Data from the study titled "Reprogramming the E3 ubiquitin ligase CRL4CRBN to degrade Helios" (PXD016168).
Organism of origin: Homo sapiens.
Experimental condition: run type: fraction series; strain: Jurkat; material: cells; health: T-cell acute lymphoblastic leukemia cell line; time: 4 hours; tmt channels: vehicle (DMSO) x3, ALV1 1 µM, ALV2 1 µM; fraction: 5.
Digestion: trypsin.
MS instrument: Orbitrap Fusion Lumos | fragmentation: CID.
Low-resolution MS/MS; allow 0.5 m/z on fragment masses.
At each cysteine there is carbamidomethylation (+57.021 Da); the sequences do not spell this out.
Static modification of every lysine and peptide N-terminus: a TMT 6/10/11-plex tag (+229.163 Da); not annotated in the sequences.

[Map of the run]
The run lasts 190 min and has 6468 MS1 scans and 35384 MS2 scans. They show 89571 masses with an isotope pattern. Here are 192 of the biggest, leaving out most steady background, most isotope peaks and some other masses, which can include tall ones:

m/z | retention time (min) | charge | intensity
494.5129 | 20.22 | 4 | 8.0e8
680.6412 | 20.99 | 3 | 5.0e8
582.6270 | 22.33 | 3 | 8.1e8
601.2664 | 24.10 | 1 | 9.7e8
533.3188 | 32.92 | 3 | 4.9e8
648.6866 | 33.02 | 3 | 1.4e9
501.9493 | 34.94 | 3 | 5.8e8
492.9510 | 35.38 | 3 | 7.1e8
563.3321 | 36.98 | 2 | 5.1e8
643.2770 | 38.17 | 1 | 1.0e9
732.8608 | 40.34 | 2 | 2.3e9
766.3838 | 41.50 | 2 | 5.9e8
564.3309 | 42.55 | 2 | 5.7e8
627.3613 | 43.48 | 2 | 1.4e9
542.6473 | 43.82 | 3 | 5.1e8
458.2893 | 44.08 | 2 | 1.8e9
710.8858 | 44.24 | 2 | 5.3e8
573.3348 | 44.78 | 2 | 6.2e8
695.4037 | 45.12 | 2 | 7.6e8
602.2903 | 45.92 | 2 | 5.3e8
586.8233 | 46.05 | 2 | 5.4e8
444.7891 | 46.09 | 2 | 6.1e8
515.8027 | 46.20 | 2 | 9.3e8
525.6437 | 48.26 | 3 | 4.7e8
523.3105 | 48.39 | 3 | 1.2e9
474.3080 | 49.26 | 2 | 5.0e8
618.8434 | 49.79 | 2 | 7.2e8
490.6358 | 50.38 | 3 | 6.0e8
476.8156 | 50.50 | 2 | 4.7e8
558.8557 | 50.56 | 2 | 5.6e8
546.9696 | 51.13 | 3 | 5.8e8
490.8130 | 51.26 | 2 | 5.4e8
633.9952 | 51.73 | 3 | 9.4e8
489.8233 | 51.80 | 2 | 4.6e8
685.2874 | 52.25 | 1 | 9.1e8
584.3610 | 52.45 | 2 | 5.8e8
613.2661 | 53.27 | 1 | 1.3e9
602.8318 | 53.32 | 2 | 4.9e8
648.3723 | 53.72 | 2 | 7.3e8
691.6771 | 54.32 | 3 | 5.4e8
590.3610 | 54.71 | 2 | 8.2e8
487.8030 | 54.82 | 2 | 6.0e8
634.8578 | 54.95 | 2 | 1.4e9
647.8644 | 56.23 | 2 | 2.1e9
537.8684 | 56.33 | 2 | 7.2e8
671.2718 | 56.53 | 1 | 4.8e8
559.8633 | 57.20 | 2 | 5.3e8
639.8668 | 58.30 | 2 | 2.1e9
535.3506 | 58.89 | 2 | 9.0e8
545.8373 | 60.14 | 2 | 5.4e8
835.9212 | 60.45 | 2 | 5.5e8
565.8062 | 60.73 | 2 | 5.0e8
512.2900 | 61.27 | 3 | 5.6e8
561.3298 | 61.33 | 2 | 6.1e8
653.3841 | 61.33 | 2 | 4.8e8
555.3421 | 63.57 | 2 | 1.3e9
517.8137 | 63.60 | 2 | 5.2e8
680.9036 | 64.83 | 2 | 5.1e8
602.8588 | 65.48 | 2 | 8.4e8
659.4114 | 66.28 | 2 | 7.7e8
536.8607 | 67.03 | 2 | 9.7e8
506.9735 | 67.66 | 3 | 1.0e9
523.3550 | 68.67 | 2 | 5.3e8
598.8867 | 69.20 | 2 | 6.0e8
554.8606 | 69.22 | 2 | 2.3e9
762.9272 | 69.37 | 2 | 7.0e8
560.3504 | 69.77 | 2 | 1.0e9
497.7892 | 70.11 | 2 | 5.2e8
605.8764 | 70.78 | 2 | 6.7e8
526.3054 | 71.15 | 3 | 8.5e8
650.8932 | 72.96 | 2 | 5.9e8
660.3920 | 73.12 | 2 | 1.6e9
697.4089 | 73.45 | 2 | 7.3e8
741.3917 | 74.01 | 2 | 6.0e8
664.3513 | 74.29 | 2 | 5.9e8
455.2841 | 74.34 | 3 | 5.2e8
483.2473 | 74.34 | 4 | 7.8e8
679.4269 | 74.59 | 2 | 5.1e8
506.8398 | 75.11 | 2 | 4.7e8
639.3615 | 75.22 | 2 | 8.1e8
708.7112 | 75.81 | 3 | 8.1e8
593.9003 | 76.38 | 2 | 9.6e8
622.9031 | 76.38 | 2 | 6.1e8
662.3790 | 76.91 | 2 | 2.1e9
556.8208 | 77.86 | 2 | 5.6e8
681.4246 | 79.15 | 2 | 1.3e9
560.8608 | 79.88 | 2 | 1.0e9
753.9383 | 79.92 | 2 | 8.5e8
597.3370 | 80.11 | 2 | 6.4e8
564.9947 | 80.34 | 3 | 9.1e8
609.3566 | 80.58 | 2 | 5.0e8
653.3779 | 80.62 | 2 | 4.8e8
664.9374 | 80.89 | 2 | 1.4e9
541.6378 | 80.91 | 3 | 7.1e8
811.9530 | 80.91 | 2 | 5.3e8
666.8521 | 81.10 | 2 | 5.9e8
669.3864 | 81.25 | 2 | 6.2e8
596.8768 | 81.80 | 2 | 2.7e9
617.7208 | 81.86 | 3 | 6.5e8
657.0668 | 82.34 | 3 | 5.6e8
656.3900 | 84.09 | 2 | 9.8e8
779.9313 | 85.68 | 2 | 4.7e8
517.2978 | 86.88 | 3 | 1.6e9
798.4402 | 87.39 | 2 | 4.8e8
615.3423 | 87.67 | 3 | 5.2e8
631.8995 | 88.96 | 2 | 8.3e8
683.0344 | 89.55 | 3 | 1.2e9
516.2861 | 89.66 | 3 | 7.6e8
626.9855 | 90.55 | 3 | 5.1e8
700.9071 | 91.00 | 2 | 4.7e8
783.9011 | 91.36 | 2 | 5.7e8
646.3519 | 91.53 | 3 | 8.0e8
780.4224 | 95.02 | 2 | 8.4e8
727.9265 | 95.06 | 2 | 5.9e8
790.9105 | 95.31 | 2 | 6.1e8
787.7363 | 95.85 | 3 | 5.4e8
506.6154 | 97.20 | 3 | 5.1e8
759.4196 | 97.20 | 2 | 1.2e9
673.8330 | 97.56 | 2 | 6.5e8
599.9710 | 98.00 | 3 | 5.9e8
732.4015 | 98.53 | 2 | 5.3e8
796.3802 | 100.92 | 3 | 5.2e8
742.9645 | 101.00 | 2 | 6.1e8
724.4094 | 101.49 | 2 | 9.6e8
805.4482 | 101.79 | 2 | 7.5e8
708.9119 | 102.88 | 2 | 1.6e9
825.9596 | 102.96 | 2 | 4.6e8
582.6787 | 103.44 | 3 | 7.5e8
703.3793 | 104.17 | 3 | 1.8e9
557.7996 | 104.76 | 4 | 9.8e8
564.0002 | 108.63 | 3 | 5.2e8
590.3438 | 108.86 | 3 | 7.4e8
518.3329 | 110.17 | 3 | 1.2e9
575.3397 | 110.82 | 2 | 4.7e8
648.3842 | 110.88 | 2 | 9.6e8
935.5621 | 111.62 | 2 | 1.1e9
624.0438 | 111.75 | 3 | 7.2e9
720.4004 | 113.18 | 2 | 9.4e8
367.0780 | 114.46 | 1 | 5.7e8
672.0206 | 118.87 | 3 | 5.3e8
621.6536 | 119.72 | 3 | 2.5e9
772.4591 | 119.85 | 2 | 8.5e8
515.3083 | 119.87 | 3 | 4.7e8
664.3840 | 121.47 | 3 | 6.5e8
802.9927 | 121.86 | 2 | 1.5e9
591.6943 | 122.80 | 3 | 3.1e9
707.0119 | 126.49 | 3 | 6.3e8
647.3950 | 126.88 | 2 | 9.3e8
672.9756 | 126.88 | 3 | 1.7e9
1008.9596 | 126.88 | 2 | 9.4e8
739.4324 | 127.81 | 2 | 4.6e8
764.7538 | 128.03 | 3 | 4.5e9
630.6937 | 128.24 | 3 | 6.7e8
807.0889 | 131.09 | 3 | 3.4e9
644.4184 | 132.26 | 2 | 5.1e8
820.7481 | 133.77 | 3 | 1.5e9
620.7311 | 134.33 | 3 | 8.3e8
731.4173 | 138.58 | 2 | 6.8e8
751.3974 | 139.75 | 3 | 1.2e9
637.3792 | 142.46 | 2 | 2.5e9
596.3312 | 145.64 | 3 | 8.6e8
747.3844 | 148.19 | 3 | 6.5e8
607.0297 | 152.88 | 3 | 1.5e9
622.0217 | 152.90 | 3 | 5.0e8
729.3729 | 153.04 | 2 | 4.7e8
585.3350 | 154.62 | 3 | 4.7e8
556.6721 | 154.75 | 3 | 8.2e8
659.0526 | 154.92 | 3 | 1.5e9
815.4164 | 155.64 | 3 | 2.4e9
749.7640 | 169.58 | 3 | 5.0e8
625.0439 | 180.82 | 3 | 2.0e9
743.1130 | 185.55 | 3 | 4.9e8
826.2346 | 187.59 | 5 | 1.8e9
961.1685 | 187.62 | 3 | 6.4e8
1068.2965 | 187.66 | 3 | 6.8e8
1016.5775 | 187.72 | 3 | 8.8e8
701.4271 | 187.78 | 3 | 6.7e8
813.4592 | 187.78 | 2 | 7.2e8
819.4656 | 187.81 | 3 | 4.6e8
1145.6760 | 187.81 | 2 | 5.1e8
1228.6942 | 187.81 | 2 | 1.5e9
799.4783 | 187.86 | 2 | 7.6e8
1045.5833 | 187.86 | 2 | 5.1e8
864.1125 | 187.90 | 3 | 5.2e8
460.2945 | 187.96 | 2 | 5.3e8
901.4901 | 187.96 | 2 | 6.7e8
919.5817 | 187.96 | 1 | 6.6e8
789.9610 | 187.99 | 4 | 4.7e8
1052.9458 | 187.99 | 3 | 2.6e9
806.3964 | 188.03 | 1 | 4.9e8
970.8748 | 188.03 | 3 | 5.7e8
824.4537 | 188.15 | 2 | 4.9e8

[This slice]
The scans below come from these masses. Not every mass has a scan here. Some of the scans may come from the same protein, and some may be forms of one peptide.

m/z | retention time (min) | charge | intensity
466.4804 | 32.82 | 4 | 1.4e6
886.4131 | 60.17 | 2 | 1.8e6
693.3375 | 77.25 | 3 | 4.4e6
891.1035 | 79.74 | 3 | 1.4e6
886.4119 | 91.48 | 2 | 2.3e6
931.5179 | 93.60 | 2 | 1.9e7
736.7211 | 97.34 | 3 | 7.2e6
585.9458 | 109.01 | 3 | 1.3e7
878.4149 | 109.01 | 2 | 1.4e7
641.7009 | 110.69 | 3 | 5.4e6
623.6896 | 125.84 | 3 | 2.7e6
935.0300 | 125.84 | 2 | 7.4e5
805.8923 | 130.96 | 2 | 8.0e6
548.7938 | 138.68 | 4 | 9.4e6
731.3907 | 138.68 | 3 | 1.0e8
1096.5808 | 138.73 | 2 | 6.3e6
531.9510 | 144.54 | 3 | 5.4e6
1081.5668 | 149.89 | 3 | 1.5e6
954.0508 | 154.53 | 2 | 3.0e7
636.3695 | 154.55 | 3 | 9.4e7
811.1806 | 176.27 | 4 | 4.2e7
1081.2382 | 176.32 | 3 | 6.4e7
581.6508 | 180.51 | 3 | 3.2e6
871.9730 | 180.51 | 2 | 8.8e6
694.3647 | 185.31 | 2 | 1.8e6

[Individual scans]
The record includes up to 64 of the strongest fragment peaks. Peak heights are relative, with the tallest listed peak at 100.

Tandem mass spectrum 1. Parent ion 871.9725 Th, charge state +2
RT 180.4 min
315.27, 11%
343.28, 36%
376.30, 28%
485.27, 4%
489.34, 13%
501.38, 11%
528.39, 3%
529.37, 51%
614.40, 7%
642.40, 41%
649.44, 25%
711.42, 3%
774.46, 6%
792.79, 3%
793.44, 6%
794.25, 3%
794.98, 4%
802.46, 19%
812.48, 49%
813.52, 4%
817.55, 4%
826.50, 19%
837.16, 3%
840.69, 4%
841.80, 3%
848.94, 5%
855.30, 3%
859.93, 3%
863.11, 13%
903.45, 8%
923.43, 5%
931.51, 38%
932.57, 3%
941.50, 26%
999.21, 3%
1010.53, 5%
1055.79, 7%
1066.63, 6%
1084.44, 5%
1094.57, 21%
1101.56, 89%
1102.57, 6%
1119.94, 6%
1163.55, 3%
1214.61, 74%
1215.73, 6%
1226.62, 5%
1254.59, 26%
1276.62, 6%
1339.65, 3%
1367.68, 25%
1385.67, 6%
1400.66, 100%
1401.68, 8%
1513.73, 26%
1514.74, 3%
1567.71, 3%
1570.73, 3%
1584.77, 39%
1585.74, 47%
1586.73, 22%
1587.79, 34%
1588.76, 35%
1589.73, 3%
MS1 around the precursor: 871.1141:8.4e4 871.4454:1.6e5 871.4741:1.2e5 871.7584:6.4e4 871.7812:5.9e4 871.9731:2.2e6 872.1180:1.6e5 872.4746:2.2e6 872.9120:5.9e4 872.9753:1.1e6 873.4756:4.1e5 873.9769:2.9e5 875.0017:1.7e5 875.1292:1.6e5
Peak annotations: 315.27 a1+; 343.28 b1+; 376.30 y1+; 489.34 y2+; 501.38 a2+; 529.37 b2+; 614.40 a3+; 642.40 b3+; 649.44 y3+; 774.46 a4+; 802.46 b4+; 812.48 y4+; 813.52 y4+ 13C; 863.11 precursor-H2O++; 903.45 a5+; 923.43 y5-H2O+; 931.51 b5+; 932.57 b5+ 13C; 941.50 y5+; 1066.63 a6+; 1084.44 y6-NH3+; 1094.57 b6+; 1101.56 y6+; 1102.57 y6+ 13C; 1214.61 y7+; 1215.73 y7+ 13C; 1226.62 a7+; 1254.59 b7+; 1339.65 a8+; 1367.68 b8+; 1400.66 y8+; 1401.68 y8+ 13C
Top candidate: LWLCEYCLK (confidence 99%)
From: Histone acetyltransferase KAT8 (KAT8, Q9H7Z6)

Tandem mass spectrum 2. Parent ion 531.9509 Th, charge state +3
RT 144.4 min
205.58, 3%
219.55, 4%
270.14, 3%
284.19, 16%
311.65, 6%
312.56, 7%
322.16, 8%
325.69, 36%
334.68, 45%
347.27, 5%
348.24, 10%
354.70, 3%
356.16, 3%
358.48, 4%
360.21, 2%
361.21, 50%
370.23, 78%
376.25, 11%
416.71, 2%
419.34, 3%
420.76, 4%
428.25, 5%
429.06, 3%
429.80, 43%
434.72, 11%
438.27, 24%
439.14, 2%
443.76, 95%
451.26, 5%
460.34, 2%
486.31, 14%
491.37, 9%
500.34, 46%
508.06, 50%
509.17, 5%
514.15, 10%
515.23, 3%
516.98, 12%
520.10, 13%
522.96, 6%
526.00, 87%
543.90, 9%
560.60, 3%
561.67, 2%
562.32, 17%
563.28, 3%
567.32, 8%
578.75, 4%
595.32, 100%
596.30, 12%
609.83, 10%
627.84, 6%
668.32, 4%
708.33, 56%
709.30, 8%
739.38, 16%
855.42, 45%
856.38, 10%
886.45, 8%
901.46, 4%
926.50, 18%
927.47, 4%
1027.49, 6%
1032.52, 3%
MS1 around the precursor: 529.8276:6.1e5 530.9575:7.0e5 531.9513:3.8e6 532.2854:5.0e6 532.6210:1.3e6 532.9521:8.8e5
Peak annotations: 284.19 b3++; 322.16 y2+; 334.68 b4++; 354.70 y5++; 361.21 b5-H2O++; 370.23 b5++; 428.25 y6++; 434.72 b6-H2O++; 438.27 b2+; 439.14 b2+ 13C; 443.76 b6++; 491.37 b7-H2O++; 500.34 b7++; 508.06 y3+; 509.17 y3+ 13C; 514.15 y8++; 526.00 precursor-H2O+++; 543.90 b8++; 567.32 b3+; 578.75 y9++; 595.32 y4+; 596.30 y4+ 13C; 627.84 b9-H2O++; 668.32 b4+; 708.33 y5+; 709.30 y5+ 13C; 739.38 b5+; 855.42 y6+; 856.38 y6+ 13C; 886.45 b6+; 926.50 y7+; 927.47 y7+ 13C; 1027.49 y8+
Top candidate: AHETAFLSWFR (confidence 99%)
From: Transmembrane protein 160 (TMEM160, Q9NX00)

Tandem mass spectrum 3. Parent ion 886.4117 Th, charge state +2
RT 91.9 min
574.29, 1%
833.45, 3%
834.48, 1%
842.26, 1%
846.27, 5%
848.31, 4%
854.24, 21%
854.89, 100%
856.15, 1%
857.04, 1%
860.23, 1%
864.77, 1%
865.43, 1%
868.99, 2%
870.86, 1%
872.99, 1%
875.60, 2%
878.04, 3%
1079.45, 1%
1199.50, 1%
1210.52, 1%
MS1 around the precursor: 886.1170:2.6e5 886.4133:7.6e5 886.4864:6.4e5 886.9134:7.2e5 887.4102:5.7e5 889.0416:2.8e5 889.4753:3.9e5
Peak annotations: 848.31 b5-NH3+
Top candidate: NTEMCNVM(+15.99)MQLR (confidence 30%); or NTEMCNVMM(+15.99)QLR (confidence 25%); or anything else (confidence 45%)
Same sequence; the site is what is uncertain.
From: SWI/SNF-related matrix-associated actin-dependent regulator of chromatin subfamily A containing DEAD/H box 1 (SMARCAD1, Q9H4L7), if the peptide is right

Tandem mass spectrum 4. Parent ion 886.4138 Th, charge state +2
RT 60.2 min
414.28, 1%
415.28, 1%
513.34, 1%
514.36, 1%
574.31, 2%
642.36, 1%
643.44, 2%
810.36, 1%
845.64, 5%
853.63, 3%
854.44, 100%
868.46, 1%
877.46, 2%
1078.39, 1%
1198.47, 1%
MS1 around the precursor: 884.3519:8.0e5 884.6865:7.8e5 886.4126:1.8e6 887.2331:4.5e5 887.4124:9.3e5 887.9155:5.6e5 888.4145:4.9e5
Peak annotations: 574.31 b3+; 877.46 precursor-H2O++; 1078.39 b7+
Top candidate: NTEMCNVM(+15.99)MQLR (confidence 30%); or NTEMCNVMM(+15.99)QLR (confidence 25%); or anything else (confidence 45%)
Same sequence; the site is what is uncertain.
From: SWI/SNF-related matrix-associated actin-dependent regulator of chromatin subfamily A containing DEAD/H box 1 (SMARCAD1, Q9H4L7), if the peptide is right

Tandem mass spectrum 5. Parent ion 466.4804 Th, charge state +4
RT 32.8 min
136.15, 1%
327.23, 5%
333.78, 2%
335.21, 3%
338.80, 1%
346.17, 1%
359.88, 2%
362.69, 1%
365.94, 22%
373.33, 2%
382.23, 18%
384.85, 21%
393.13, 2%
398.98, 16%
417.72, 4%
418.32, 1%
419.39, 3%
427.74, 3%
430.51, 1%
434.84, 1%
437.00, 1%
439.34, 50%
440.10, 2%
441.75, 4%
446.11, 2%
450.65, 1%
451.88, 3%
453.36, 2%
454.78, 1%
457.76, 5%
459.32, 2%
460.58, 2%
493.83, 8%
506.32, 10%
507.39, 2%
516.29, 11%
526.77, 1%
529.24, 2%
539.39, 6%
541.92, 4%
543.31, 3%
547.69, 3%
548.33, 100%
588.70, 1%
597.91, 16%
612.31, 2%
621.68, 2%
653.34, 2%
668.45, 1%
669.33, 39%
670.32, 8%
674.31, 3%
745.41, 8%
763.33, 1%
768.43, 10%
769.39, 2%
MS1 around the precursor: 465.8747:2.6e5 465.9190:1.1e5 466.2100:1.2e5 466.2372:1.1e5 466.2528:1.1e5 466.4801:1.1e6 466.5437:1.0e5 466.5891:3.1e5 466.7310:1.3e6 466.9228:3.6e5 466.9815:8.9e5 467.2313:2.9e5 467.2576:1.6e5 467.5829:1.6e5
Peak annotations: 333.78 y5++; 365.94 y9+++; 382.23 y6++; 384.85 b4++; 398.98 y10+++; 417.72 y7++; 506.32 b2+; 507.39 b2+ 13C; 529.24 y4+; 541.92 b7-H2O++; 548.33 y9++; 597.91 y10++; 669.33 b3+; 670.32 b3+ 13C; 768.43 b4+; 769.39 b4+ 13C
Top candidate: LYYVCTAPHCGHR (confidence 99%)
From: DNA-directed RNA polymerase II subunit RPB9 (POLR2I, P36954)

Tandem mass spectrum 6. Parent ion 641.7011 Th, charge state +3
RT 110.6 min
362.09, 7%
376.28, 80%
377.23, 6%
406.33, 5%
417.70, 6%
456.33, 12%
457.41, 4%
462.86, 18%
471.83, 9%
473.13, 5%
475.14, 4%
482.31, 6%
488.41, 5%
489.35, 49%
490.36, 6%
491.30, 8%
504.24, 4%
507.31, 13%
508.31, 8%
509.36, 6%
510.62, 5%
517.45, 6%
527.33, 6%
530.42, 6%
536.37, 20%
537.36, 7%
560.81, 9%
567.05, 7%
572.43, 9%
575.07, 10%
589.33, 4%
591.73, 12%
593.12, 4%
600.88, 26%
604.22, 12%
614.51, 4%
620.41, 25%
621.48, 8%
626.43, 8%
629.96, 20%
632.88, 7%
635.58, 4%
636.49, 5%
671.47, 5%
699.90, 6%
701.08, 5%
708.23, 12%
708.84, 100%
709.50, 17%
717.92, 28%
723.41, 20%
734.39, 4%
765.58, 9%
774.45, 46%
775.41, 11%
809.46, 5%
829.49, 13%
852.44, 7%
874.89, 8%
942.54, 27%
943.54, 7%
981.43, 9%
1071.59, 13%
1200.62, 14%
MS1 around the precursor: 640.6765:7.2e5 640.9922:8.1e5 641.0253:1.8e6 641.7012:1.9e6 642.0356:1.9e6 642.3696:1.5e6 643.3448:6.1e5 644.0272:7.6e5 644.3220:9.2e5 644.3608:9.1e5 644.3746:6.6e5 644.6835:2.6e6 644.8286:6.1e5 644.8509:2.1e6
Peak annotations: 376.28 y1+; 377.23 y1+ 13C; 406.33 b6-H2O++; 456.33 b2+; 457.41 b2+ 13C; 462.86 b7-H2O++; 471.83 b7++; 489.35 y2+; 490.36 y2+ 13C; 491.30 y6++; 527.33 b8-H2O++; 536.37 b8++; 591.73 b9-H2O++; 600.88 b9++; 636.49 y3+; 671.47 b4+; 708.84 b11-H2O++; 717.92 b11++; 723.41 y4+; 734.39 y11++; 765.58 b12-H2O++; 774.45 b12++; 829.49 b6+; 852.44 y5+; 942.54 b7+; 943.54 b7+ 13C; 981.43 y6+; 1071.59 b8+; 1200.62 b9+
Top candidate: LISQGTIEESM(+15.99)LK (confidence 99%)
From: SWI/SNF-related matrix-associated actin-dependent regulator of chromatin subfamily A containing DEAD/H box 1 (SMARCAD1, Q9H4L7)

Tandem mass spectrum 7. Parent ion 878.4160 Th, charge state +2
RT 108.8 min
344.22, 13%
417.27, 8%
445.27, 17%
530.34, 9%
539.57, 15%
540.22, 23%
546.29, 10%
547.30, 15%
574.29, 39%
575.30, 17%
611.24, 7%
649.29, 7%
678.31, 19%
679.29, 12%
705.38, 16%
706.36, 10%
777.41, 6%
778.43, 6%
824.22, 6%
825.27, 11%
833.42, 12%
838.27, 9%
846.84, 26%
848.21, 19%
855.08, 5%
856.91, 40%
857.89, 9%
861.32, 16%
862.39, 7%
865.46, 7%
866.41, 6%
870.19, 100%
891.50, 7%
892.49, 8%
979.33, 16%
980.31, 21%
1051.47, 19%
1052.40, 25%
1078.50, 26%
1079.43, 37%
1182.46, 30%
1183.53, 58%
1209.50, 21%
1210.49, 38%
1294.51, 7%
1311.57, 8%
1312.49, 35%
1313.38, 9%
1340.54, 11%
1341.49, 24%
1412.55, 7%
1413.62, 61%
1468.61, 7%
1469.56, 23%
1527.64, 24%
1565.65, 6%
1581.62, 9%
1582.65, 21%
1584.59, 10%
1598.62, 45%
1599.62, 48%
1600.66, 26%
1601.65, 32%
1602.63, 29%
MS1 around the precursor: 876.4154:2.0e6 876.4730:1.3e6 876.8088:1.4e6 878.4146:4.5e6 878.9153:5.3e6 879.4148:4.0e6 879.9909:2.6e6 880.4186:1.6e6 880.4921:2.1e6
Peak annotations: 344.22 b1+; 417.27 a2+; 445.27 b2+; 530.34 y4-NH3+; 546.29 a3+; 547.30 y4+; 574.29 b3+; 575.30 b3+ 13C; 678.31 y5+; 705.38 b4+; 777.41 y6+; 848.21 b5-NH3+; 865.46 b5+; 891.50 y7+; 979.33 b6+; 1051.47 y8+; 1078.50 b7+; 1182.46 y9+; 1209.50 b8+; 1294.51 y10-NH3+; 1311.57 y10+; 1340.54 b9+; 1412.55 y11+; 1468.61 b10+; 1581.62 b11+
Top candidate: NTEMCNVMMQLR (confidence 99%)
From: SWI/SNF-related matrix-associated actin-dependent regulator of chromatin subfamily A containing DEAD/H box 1 (SMARCAD1, Q9H4L7)

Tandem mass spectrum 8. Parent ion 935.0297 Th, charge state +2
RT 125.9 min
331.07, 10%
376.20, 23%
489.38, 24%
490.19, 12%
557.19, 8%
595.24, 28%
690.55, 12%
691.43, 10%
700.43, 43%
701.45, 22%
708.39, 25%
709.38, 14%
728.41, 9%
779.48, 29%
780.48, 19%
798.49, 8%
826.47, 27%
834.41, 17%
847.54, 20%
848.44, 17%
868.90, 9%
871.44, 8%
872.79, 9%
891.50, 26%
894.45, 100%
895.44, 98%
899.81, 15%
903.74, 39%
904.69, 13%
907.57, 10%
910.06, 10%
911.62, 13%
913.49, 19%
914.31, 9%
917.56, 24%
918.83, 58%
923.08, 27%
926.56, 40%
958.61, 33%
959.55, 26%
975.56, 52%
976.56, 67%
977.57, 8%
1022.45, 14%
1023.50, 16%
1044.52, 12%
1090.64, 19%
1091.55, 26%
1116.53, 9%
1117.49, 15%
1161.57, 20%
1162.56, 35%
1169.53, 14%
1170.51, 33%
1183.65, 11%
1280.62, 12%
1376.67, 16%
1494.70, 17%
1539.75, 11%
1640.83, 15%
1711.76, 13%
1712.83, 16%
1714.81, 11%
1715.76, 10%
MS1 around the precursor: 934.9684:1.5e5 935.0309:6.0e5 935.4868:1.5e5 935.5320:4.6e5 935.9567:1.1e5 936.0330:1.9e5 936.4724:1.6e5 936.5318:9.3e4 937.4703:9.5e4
Peak annotations: 331.07 b1+; 376.20 y1+; 595.24 b3+; 700.43 y4+; 701.45 y4+ 13C; 708.39 b4+; 709.38 b4+ 13C; 779.48 b5+; 847.54 y5+; 894.45 b6+; 975.56 y6+; 1022.45 b7+; 1090.64 y7+; 1161.57 y8+; 1169.53 b8+
Top candidate: TYTIAN(+0.98)QFPLNK (confidence 99%)
From: Phenylalanine--tRNA ligase beta subunit (FARSB, Q9NSD9)

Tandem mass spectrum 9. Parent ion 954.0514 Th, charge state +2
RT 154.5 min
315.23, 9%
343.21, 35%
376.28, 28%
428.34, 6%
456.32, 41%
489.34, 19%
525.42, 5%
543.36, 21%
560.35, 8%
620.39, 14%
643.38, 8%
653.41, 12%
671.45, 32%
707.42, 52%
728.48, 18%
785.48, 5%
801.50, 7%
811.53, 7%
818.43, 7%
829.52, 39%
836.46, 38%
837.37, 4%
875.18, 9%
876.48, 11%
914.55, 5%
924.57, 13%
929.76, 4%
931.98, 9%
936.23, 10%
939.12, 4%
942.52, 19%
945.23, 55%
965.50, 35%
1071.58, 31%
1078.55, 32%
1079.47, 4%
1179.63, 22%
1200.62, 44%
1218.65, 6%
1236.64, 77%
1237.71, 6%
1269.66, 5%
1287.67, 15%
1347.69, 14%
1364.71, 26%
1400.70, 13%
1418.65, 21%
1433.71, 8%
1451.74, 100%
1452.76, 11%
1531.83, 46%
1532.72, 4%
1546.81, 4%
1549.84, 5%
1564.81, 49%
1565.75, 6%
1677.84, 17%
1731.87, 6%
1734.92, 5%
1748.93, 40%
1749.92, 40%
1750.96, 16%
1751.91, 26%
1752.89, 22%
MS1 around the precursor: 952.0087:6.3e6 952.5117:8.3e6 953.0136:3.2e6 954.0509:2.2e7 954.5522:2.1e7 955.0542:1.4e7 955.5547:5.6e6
Relative to scan 6, the neutral mass is about 15.99 Da lighter. Recurring here: scan 6's b2+, b4+, b6+, b7+, b8+, b9+, y1+ and y2+. Moved by the same mass: scan 6's y3+ to 620.39, y4+ to 707.42, y5+ to 836.46, y6+ to 965.50.
Peak annotations: 315.23 a1+; 343.21 b1+; 376.28 y1+; 428.34 a2+; 456.32 b2+; 489.34 y2+; 525.42 b3-H2O+; 543.36 b3+; 620.39 y3+; 643.38 a4+; 653.41 b4-H2O+; 671.45 b4+; 707.42 y4+; 728.48 b5+; 801.50 a6+; 811.53 b6-H2O+; 818.43 y5-H2O+; 829.52 b6+; 836.46 y5+; 837.37 y5+ 13C; 914.55 a7+; 924.57 b7-H2O+; 942.52 b7+; 945.23 precursor-H2O++; 965.50 y6+; 1071.58 b8+; 1078.55 y7+; 1079.47 y7+ 13C; 1179.63 y8+; 1200.62 b9+; 1218.65 y9-H2O+; 1236.64 y9+; 1237.71 y9+ 13C; 1269.66 b10-H2O+; 1287.67 b10+; 1347.69 y10-NH3+; 1364.71 y10+; 1400.70 b11-H2O+; 1418.65 b11+; 1433.71 y11-H2O+; 1451.74 y11+; 1452.76 y11+ 13C; 1531.83 b12+; 1532.72 b12+ 13C; 1546.81 y12-H2O+; 1564.81 y12+; 1565.75 y12+ 13C
Top candidate: LISQGTIEESMLK (confidence 99%)
From: SWI/SNF-related matrix-associated actin-dependent regulator of chromatin subfamily A containing DEAD/H box 1 (SMARCAD1, Q9H4L7)

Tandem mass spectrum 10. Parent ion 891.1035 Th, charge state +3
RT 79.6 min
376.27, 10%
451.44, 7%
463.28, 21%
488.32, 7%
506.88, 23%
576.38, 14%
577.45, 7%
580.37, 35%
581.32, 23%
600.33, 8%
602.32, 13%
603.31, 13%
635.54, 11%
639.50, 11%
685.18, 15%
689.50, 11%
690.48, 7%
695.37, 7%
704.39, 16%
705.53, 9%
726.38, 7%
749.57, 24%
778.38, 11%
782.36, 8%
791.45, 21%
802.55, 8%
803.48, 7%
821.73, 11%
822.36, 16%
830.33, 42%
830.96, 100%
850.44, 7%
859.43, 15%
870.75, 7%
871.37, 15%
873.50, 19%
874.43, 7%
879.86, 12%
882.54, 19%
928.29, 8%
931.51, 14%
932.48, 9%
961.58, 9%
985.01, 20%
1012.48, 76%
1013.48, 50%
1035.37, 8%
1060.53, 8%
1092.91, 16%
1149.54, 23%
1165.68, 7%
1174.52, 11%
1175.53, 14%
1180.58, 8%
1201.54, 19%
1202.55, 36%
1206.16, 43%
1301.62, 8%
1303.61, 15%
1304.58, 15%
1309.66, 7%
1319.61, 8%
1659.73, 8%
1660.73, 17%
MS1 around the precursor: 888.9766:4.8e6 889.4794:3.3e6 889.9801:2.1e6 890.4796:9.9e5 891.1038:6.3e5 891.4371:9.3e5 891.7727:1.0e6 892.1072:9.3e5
Peak annotations: 488.32 y4+; 506.88 b8++; 603.31 y5+; 635.54 b10++; 639.50 b4+; 685.18 b11++; 704.39 y6+; 726.38 b5+; 749.57 b12++; 782.36 y13++; 830.33 y14++; 871.37 b14++; 928.29 b15++; 931.51 y8+; 932.48 y8+ 13C; 1012.48 b8+; 1013.48 b8+ 13C; 1035.37 b17++; 1092.91 b18++; 1174.52 y10+; 1303.61 y11+; 1304.58 y11+ 13C; 1659.73 y14+
Top candidate: HANSSTGQPCVENENLTDLISR (confidence 99%)
From: Protein lin-9 homolog (LIN9, Q5TKA1)

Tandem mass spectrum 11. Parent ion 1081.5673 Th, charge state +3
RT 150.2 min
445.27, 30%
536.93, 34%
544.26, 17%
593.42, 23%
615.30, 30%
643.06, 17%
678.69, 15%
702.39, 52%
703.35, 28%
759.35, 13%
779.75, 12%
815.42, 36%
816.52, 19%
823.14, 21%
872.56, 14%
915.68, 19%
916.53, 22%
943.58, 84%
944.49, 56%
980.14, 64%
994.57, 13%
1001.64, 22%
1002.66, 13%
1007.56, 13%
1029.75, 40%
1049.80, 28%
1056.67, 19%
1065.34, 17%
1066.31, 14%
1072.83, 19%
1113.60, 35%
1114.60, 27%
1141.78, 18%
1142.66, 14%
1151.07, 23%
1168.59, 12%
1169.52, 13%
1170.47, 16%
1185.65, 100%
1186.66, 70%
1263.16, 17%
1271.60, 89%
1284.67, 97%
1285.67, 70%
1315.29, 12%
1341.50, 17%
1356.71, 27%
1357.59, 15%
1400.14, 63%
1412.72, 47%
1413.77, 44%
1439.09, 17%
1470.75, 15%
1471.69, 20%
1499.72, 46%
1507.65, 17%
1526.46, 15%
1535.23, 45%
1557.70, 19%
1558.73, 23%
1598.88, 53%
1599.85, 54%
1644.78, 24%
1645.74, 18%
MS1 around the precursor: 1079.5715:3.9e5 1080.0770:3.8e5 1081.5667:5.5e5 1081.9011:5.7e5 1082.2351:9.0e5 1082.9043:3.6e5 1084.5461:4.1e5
Peak annotations: 445.27 y4+; 536.93 b8++; 544.26 y5+; 593.42 b9++; 615.30 y6+; 702.39 y7+; 703.35 y7+ 13C; 759.35 b5+; 779.75 y15++; 815.42 y8+; 816.52 y8+ 13C; 823.14 y16++; 872.56 b6+; 943.58 y9+; 980.14 y19++; 1001.64 b17++ or b7+; 1029.75 y20++; 1056.67 y10+ or b18-H2O++; 1113.60 y11+; 1114.60 y11+ 13C; 1141.78 b20-H2O++; 1151.07 b20++; 1168.59 b9-NH3+; 1185.65 b9+; 1186.66 b9+ 13C; 1271.60 b22++; 1284.67 b10+; 1285.67 b10+ 13C; 1400.14 b25++; 1412.72 b11+; 1413.77 b11+ 13C; 1470.75 y14+; 1499.72 b27++; 1535.23 b28++; 1557.70 y15+; 1598.88 b13+; 1599.85 b13+ 13C; 1644.78 y16+; 1645.74 y16+ 13C
Top candidate: VQNTSLEAIVQN(+0.98)ASSDNQGIQLSAVQAAR (confidence 30%); or VQNTSLEAIVQ(+0.98)NASSDNQGIQLSAVQAAR (confidence 25%); or VQNTSLEAIVQNASSDN(+0.98)QGIQLSAVQAAR (confidence 20%); or VQNTSLEAIVQNASSDNQ(+0.98)GIQLSAVQAAR (confidence 15%)
Same sequence; the site is what is uncertain.
From: Importin subunit alpha-3 (KPNA4, O00629)

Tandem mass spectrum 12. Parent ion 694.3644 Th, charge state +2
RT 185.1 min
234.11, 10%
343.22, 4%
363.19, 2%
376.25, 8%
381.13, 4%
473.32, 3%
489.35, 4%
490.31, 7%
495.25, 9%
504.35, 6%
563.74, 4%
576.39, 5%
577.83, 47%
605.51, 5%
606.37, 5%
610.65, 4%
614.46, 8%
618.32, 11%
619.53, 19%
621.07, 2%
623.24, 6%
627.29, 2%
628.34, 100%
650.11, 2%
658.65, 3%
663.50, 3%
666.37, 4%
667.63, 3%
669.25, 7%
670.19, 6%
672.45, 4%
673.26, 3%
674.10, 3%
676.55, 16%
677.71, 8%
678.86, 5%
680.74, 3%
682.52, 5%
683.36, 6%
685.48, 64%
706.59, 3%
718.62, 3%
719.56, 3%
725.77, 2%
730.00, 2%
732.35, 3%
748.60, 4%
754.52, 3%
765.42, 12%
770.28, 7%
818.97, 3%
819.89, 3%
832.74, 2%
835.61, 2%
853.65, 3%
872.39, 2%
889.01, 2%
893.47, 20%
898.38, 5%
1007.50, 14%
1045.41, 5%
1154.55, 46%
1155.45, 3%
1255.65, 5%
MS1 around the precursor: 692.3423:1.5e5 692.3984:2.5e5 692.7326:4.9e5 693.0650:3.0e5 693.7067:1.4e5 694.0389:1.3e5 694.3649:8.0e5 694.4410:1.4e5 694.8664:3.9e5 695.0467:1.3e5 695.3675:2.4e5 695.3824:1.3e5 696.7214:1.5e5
Peak annotations: 234.11 y2+; 343.22 b1+; 363.19 y3-H2O+; 381.13 y3+; 490.31 b2+; 495.25 y4+; 618.32 b3+; 623.24 y5+; 685.48 precursor-H2O++; 765.42 b4+; 770.28 y6+; 893.47 b5+; 898.38 y7+; 1007.50 b6+; 1045.41 y8+; 1154.55 b7+; 1155.45 b7+ 13C; 1255.65 b8+
Top candidate: IFQFQNFTN (confidence 99%)
From: Pre-rRNA-processing protein TSR1 homolog (TSR1, Q2NL82)

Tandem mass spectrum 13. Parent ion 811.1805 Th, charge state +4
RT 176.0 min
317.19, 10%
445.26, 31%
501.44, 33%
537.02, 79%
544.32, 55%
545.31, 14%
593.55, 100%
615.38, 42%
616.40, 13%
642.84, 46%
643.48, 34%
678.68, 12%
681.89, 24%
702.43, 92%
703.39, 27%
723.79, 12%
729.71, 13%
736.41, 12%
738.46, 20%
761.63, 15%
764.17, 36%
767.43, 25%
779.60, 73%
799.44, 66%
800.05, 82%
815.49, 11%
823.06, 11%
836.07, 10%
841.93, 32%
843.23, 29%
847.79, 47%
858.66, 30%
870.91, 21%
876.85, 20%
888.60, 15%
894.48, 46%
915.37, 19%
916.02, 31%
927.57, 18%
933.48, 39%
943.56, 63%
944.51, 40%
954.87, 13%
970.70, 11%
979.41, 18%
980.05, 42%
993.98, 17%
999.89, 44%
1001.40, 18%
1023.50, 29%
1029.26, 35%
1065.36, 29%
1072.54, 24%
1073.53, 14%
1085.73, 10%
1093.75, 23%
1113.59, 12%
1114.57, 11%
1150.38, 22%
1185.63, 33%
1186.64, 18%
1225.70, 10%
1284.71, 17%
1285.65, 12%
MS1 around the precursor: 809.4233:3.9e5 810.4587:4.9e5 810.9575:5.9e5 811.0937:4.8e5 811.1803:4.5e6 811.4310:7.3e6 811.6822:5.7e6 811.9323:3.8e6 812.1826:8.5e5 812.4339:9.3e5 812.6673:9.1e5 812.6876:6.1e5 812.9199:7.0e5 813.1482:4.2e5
Peak annotations: 317.19 y3+; 445.26 y4+; 544.32 y5+; 545.31 y5+ 13C; 615.38 y6+; 616.40 y6+ 13C; 678.68 y13++; 702.43 y7+; 703.39 y7+ 13C; 779.60 y15++; 815.49 y8+; 823.06 y16++; 843.23 b14++; 858.66 y17++; 915.37 y18++; 943.56 y9+; 944.51 y9+ 13C; 979.41 y19++; 1029.26 y20++; 1065.36 b18++; 1072.54 b8+; 1073.53 b8+ 13C; 1085.73 y21++; 1093.75 b19++; 1113.59 y11+; 1150.38 b20++; 1185.63 b9+ or y23++; 1284.71 b10+
Top candidate: VQNTSLEAIVQNASSDNQGIQLSAVQAAR (confidence 99%)
From: Importin subunit alpha-3 (KPNA4, O00629)

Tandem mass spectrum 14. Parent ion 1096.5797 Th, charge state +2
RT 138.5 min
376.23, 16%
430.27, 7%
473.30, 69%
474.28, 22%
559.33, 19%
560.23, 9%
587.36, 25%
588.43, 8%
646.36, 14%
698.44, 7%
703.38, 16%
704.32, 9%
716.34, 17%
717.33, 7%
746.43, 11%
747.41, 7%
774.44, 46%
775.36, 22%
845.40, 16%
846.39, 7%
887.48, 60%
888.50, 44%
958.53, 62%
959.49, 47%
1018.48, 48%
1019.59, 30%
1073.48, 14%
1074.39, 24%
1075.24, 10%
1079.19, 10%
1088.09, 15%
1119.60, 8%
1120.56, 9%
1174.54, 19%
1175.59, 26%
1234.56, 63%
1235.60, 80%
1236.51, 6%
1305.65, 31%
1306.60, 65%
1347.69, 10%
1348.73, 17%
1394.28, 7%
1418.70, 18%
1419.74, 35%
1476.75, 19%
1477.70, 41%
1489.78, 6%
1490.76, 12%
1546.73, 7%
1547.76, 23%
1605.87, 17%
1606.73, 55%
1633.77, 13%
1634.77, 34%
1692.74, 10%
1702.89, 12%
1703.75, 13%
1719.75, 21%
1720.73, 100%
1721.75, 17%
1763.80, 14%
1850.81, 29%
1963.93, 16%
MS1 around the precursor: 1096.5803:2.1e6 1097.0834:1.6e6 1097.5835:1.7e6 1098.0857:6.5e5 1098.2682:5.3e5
Peak annotations: 376.23 y1+; 430.27 b2+; 473.30 y2+; 474.28 y2+ 13C; 559.33 b3+; 560.23 b3+ 13C; 587.36 y3+; 588.43 y3+ 13C; 646.36 b4+; 698.44 y4-H2O+; 703.38 b5+; 704.32 b5+ 13C; 716.34 y4+; 717.33 y4+ 13C; 746.43 a6+; 774.44 b6+; 775.36 b6+ 13C; 845.40 y5+; 846.39 y5+ 13C; 887.48 b7+; 958.53 y6+; 959.49 y6+ 13C; 1018.48 b8+; 1019.59 b8+ 13C; 1073.48 y7+; 1119.60 b9+; 1174.54 y8+; 1234.56 b10+; 1305.65 y9+; 1347.69 b11+; 1418.70 y10+; 1476.75 b12+; 1489.78 y11+; 1546.73 y12+; 1605.87 b13+; 1633.77 y13+; 1719.75 b14+
Top candidate: LSESGAIMTDLEENPK (confidence 99%)
From: Phosducin-like protein 3 (PDCL3, Q9H2J4)

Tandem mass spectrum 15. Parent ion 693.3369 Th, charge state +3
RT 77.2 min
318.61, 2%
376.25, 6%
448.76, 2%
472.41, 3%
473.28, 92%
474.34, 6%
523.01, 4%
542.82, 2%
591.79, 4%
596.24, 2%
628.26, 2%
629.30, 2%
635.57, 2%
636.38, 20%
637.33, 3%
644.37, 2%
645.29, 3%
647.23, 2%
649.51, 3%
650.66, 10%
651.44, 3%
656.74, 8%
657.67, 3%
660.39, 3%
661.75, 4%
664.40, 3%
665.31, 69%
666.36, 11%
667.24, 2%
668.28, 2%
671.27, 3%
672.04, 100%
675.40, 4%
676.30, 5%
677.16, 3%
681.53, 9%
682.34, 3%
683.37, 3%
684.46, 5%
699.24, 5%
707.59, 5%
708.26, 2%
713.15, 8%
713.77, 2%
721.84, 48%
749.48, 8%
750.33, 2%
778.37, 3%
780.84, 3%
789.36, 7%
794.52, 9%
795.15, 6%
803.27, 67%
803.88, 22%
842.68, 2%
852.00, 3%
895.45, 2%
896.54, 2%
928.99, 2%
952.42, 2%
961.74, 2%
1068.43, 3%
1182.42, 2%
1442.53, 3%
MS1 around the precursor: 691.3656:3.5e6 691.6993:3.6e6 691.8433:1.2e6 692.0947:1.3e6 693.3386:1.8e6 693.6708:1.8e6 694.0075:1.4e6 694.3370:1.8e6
Peak annotations: 376.25 y1+; 473.28 y2+; 474.34 y2+ 13C; 591.79 b7++; 636.38 y3+; 647.23 b3-H2O+; 656.74 b8-H2O++ or b8-NH3++; 665.31 b3+ or b8++; 721.84 b9++; 749.48 y4+; 750.33 y4+ 13C; 794.52 b10-H2O++ or b4+; 803.27 b10++; 1068.43 b6+; 1182.42 b7+; 1442.53 b9+
Top candidate: FCQECNNM(+15.99)LYPK (confidence 99%)
From: DNA-directed RNA polymerase II subunit RPB9 (POLR2I, P36954)

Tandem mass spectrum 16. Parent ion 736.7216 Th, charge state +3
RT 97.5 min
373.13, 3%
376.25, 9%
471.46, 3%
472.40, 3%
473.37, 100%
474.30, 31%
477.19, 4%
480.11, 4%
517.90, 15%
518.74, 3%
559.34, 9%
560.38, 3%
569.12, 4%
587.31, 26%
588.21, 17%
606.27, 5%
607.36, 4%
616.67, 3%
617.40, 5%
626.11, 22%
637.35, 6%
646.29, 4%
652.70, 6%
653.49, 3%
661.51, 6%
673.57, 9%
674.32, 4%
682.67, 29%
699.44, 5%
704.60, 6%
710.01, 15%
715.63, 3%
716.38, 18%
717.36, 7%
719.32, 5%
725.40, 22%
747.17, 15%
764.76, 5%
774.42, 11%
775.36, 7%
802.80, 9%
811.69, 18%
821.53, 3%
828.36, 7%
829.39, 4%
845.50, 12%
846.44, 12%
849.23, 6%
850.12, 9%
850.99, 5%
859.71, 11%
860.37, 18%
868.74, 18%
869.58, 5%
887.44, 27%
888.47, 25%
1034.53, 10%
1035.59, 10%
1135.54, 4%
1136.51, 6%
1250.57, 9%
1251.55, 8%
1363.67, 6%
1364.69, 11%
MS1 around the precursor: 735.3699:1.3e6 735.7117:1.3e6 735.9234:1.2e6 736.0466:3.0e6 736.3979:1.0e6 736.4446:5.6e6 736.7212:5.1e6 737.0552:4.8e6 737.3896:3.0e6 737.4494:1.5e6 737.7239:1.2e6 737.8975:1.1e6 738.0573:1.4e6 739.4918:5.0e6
Relative to scan 14, the neutral mass is about 16.00 Da heavier. The peaks in common include that scan's b4+, b6+, b7+, y1+, y2+, y3+, y4+ and y5+. Shifted by that mass: scan 14's b8+ to 1034.53, b9+ to 1135.54, b10+ to 1250.57, b11+ to 1363.67.
Peak annotations: 376.25 y1+; 473.37 y2+; 474.30 y2+ 13C; 517.90 b8++; 559.34 b3+; 560.38 b3+ 13C; 587.31 y3+; 626.11 b10++; 646.29 b4+; 661.51 y9++; 673.57 b11-H2O++; 682.67 b11++; 699.44 y4-NH3+; 716.38 y4+; 717.36 y4+ 13C; 747.17 b12++; 774.42 b6+; 775.36 b6+ 13C; 811.69 b13++; 845.50 y5+; 868.74 b14++; 887.44 b7+; 1034.53 b8+; 1135.54 b9+; 1250.57 b10+; 1251.55 b10+ 13C; 1363.67 b11+
Top candidate: LSESGAIM(+15.99)TDLEENPK (confidence 99%)
From: Phosducin-like protein 3 (PDCL3, Q9H2J4)

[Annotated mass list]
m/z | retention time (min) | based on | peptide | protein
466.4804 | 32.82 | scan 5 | LYYVCTAPHCGHR | POLR2I
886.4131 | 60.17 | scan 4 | NTEMCNVM(+15.99)MQLR (only a guess) | SMARCAD1, if the peptide is right
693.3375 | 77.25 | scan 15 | FCQECNNM(+15.99)LYPK | POLR2I
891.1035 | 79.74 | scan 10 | HANSSTGQPCVENENLTDLISR | LIN9
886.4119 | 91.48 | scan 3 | NTEMCNVM(+15.99)MQLR (only a guess) | SMARCAD1, if the peptide is right
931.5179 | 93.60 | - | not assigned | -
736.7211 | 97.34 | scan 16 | LSESGAIM(+15.99)TDLEENPK | PDCL3
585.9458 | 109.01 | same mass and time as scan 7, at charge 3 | NTEMCNVMMQLR | SMARCAD1
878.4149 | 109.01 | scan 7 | NTEMCNVMMQLR | SMARCAD1
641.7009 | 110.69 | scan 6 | LISQGTIEESM(+15.99)LK | SMARCAD1
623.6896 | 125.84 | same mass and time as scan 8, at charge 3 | TYTIAN(+0.98)QFPLNK | FARSB
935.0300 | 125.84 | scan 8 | TYTIAN(+0.98)QFPLNK | FARSB
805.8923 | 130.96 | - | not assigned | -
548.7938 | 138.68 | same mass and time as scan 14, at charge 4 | LSESGAIMTDLEENPK | PDCL3
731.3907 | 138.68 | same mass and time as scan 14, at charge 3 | LSESGAIMTDLEENPK | PDCL3
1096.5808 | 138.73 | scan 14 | LSESGAIMTDLEENPK | PDCL3
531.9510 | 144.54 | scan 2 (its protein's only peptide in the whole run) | AHETAFLSWFR | TMEM160 (rests on one peptide)
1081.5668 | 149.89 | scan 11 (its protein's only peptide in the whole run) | VQNTSLEAIVQN(+0.98)ASSDNQGIQLSAVQAAR (site uncertain) | KPNA4 (rests on one peptide)
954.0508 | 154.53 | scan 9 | LISQGTIEESMLK | SMARCAD1
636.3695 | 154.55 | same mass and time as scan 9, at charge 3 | LISQGTIEESMLK | SMARCAD1
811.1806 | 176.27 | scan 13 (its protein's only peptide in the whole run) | VQNTSLEAIVQNASSDNQGIQLSAVQAAR | KPNA4 (rests on one peptide)
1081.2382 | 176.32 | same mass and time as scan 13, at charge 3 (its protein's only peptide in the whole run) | VQNTSLEAIVQNASSDNQGIQLSAVQAAR | KPNA4 (rests on one peptide)
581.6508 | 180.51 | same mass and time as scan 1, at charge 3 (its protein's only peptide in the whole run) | LWLCEYCLK | KAT8 (rests on one peptide)
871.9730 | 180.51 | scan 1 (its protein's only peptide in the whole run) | LWLCEYCLK | KAT8 (rests on one peptide)
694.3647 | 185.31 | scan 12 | IFQFQNFTN | TSR1

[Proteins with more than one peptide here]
- Scans 5 and 15: 2 peptides of DNA-directed RNA polymerase II subunit RPB9 (POLR2I, P36954). These scans cover residues 16-27 and 110-122 of its 125 residues.
- Scans 6, 7 and 9: 2 peptides of SWI/SNF-related matrix-associated actin-dependent regulator of chromatin subfamily A containing DEAD/H box 1 (SMARCAD1, Q9H4L7). These scans cover residues 768-779 and 977-989 of its 1026 residues. Scans 3 and 4 may belong here too.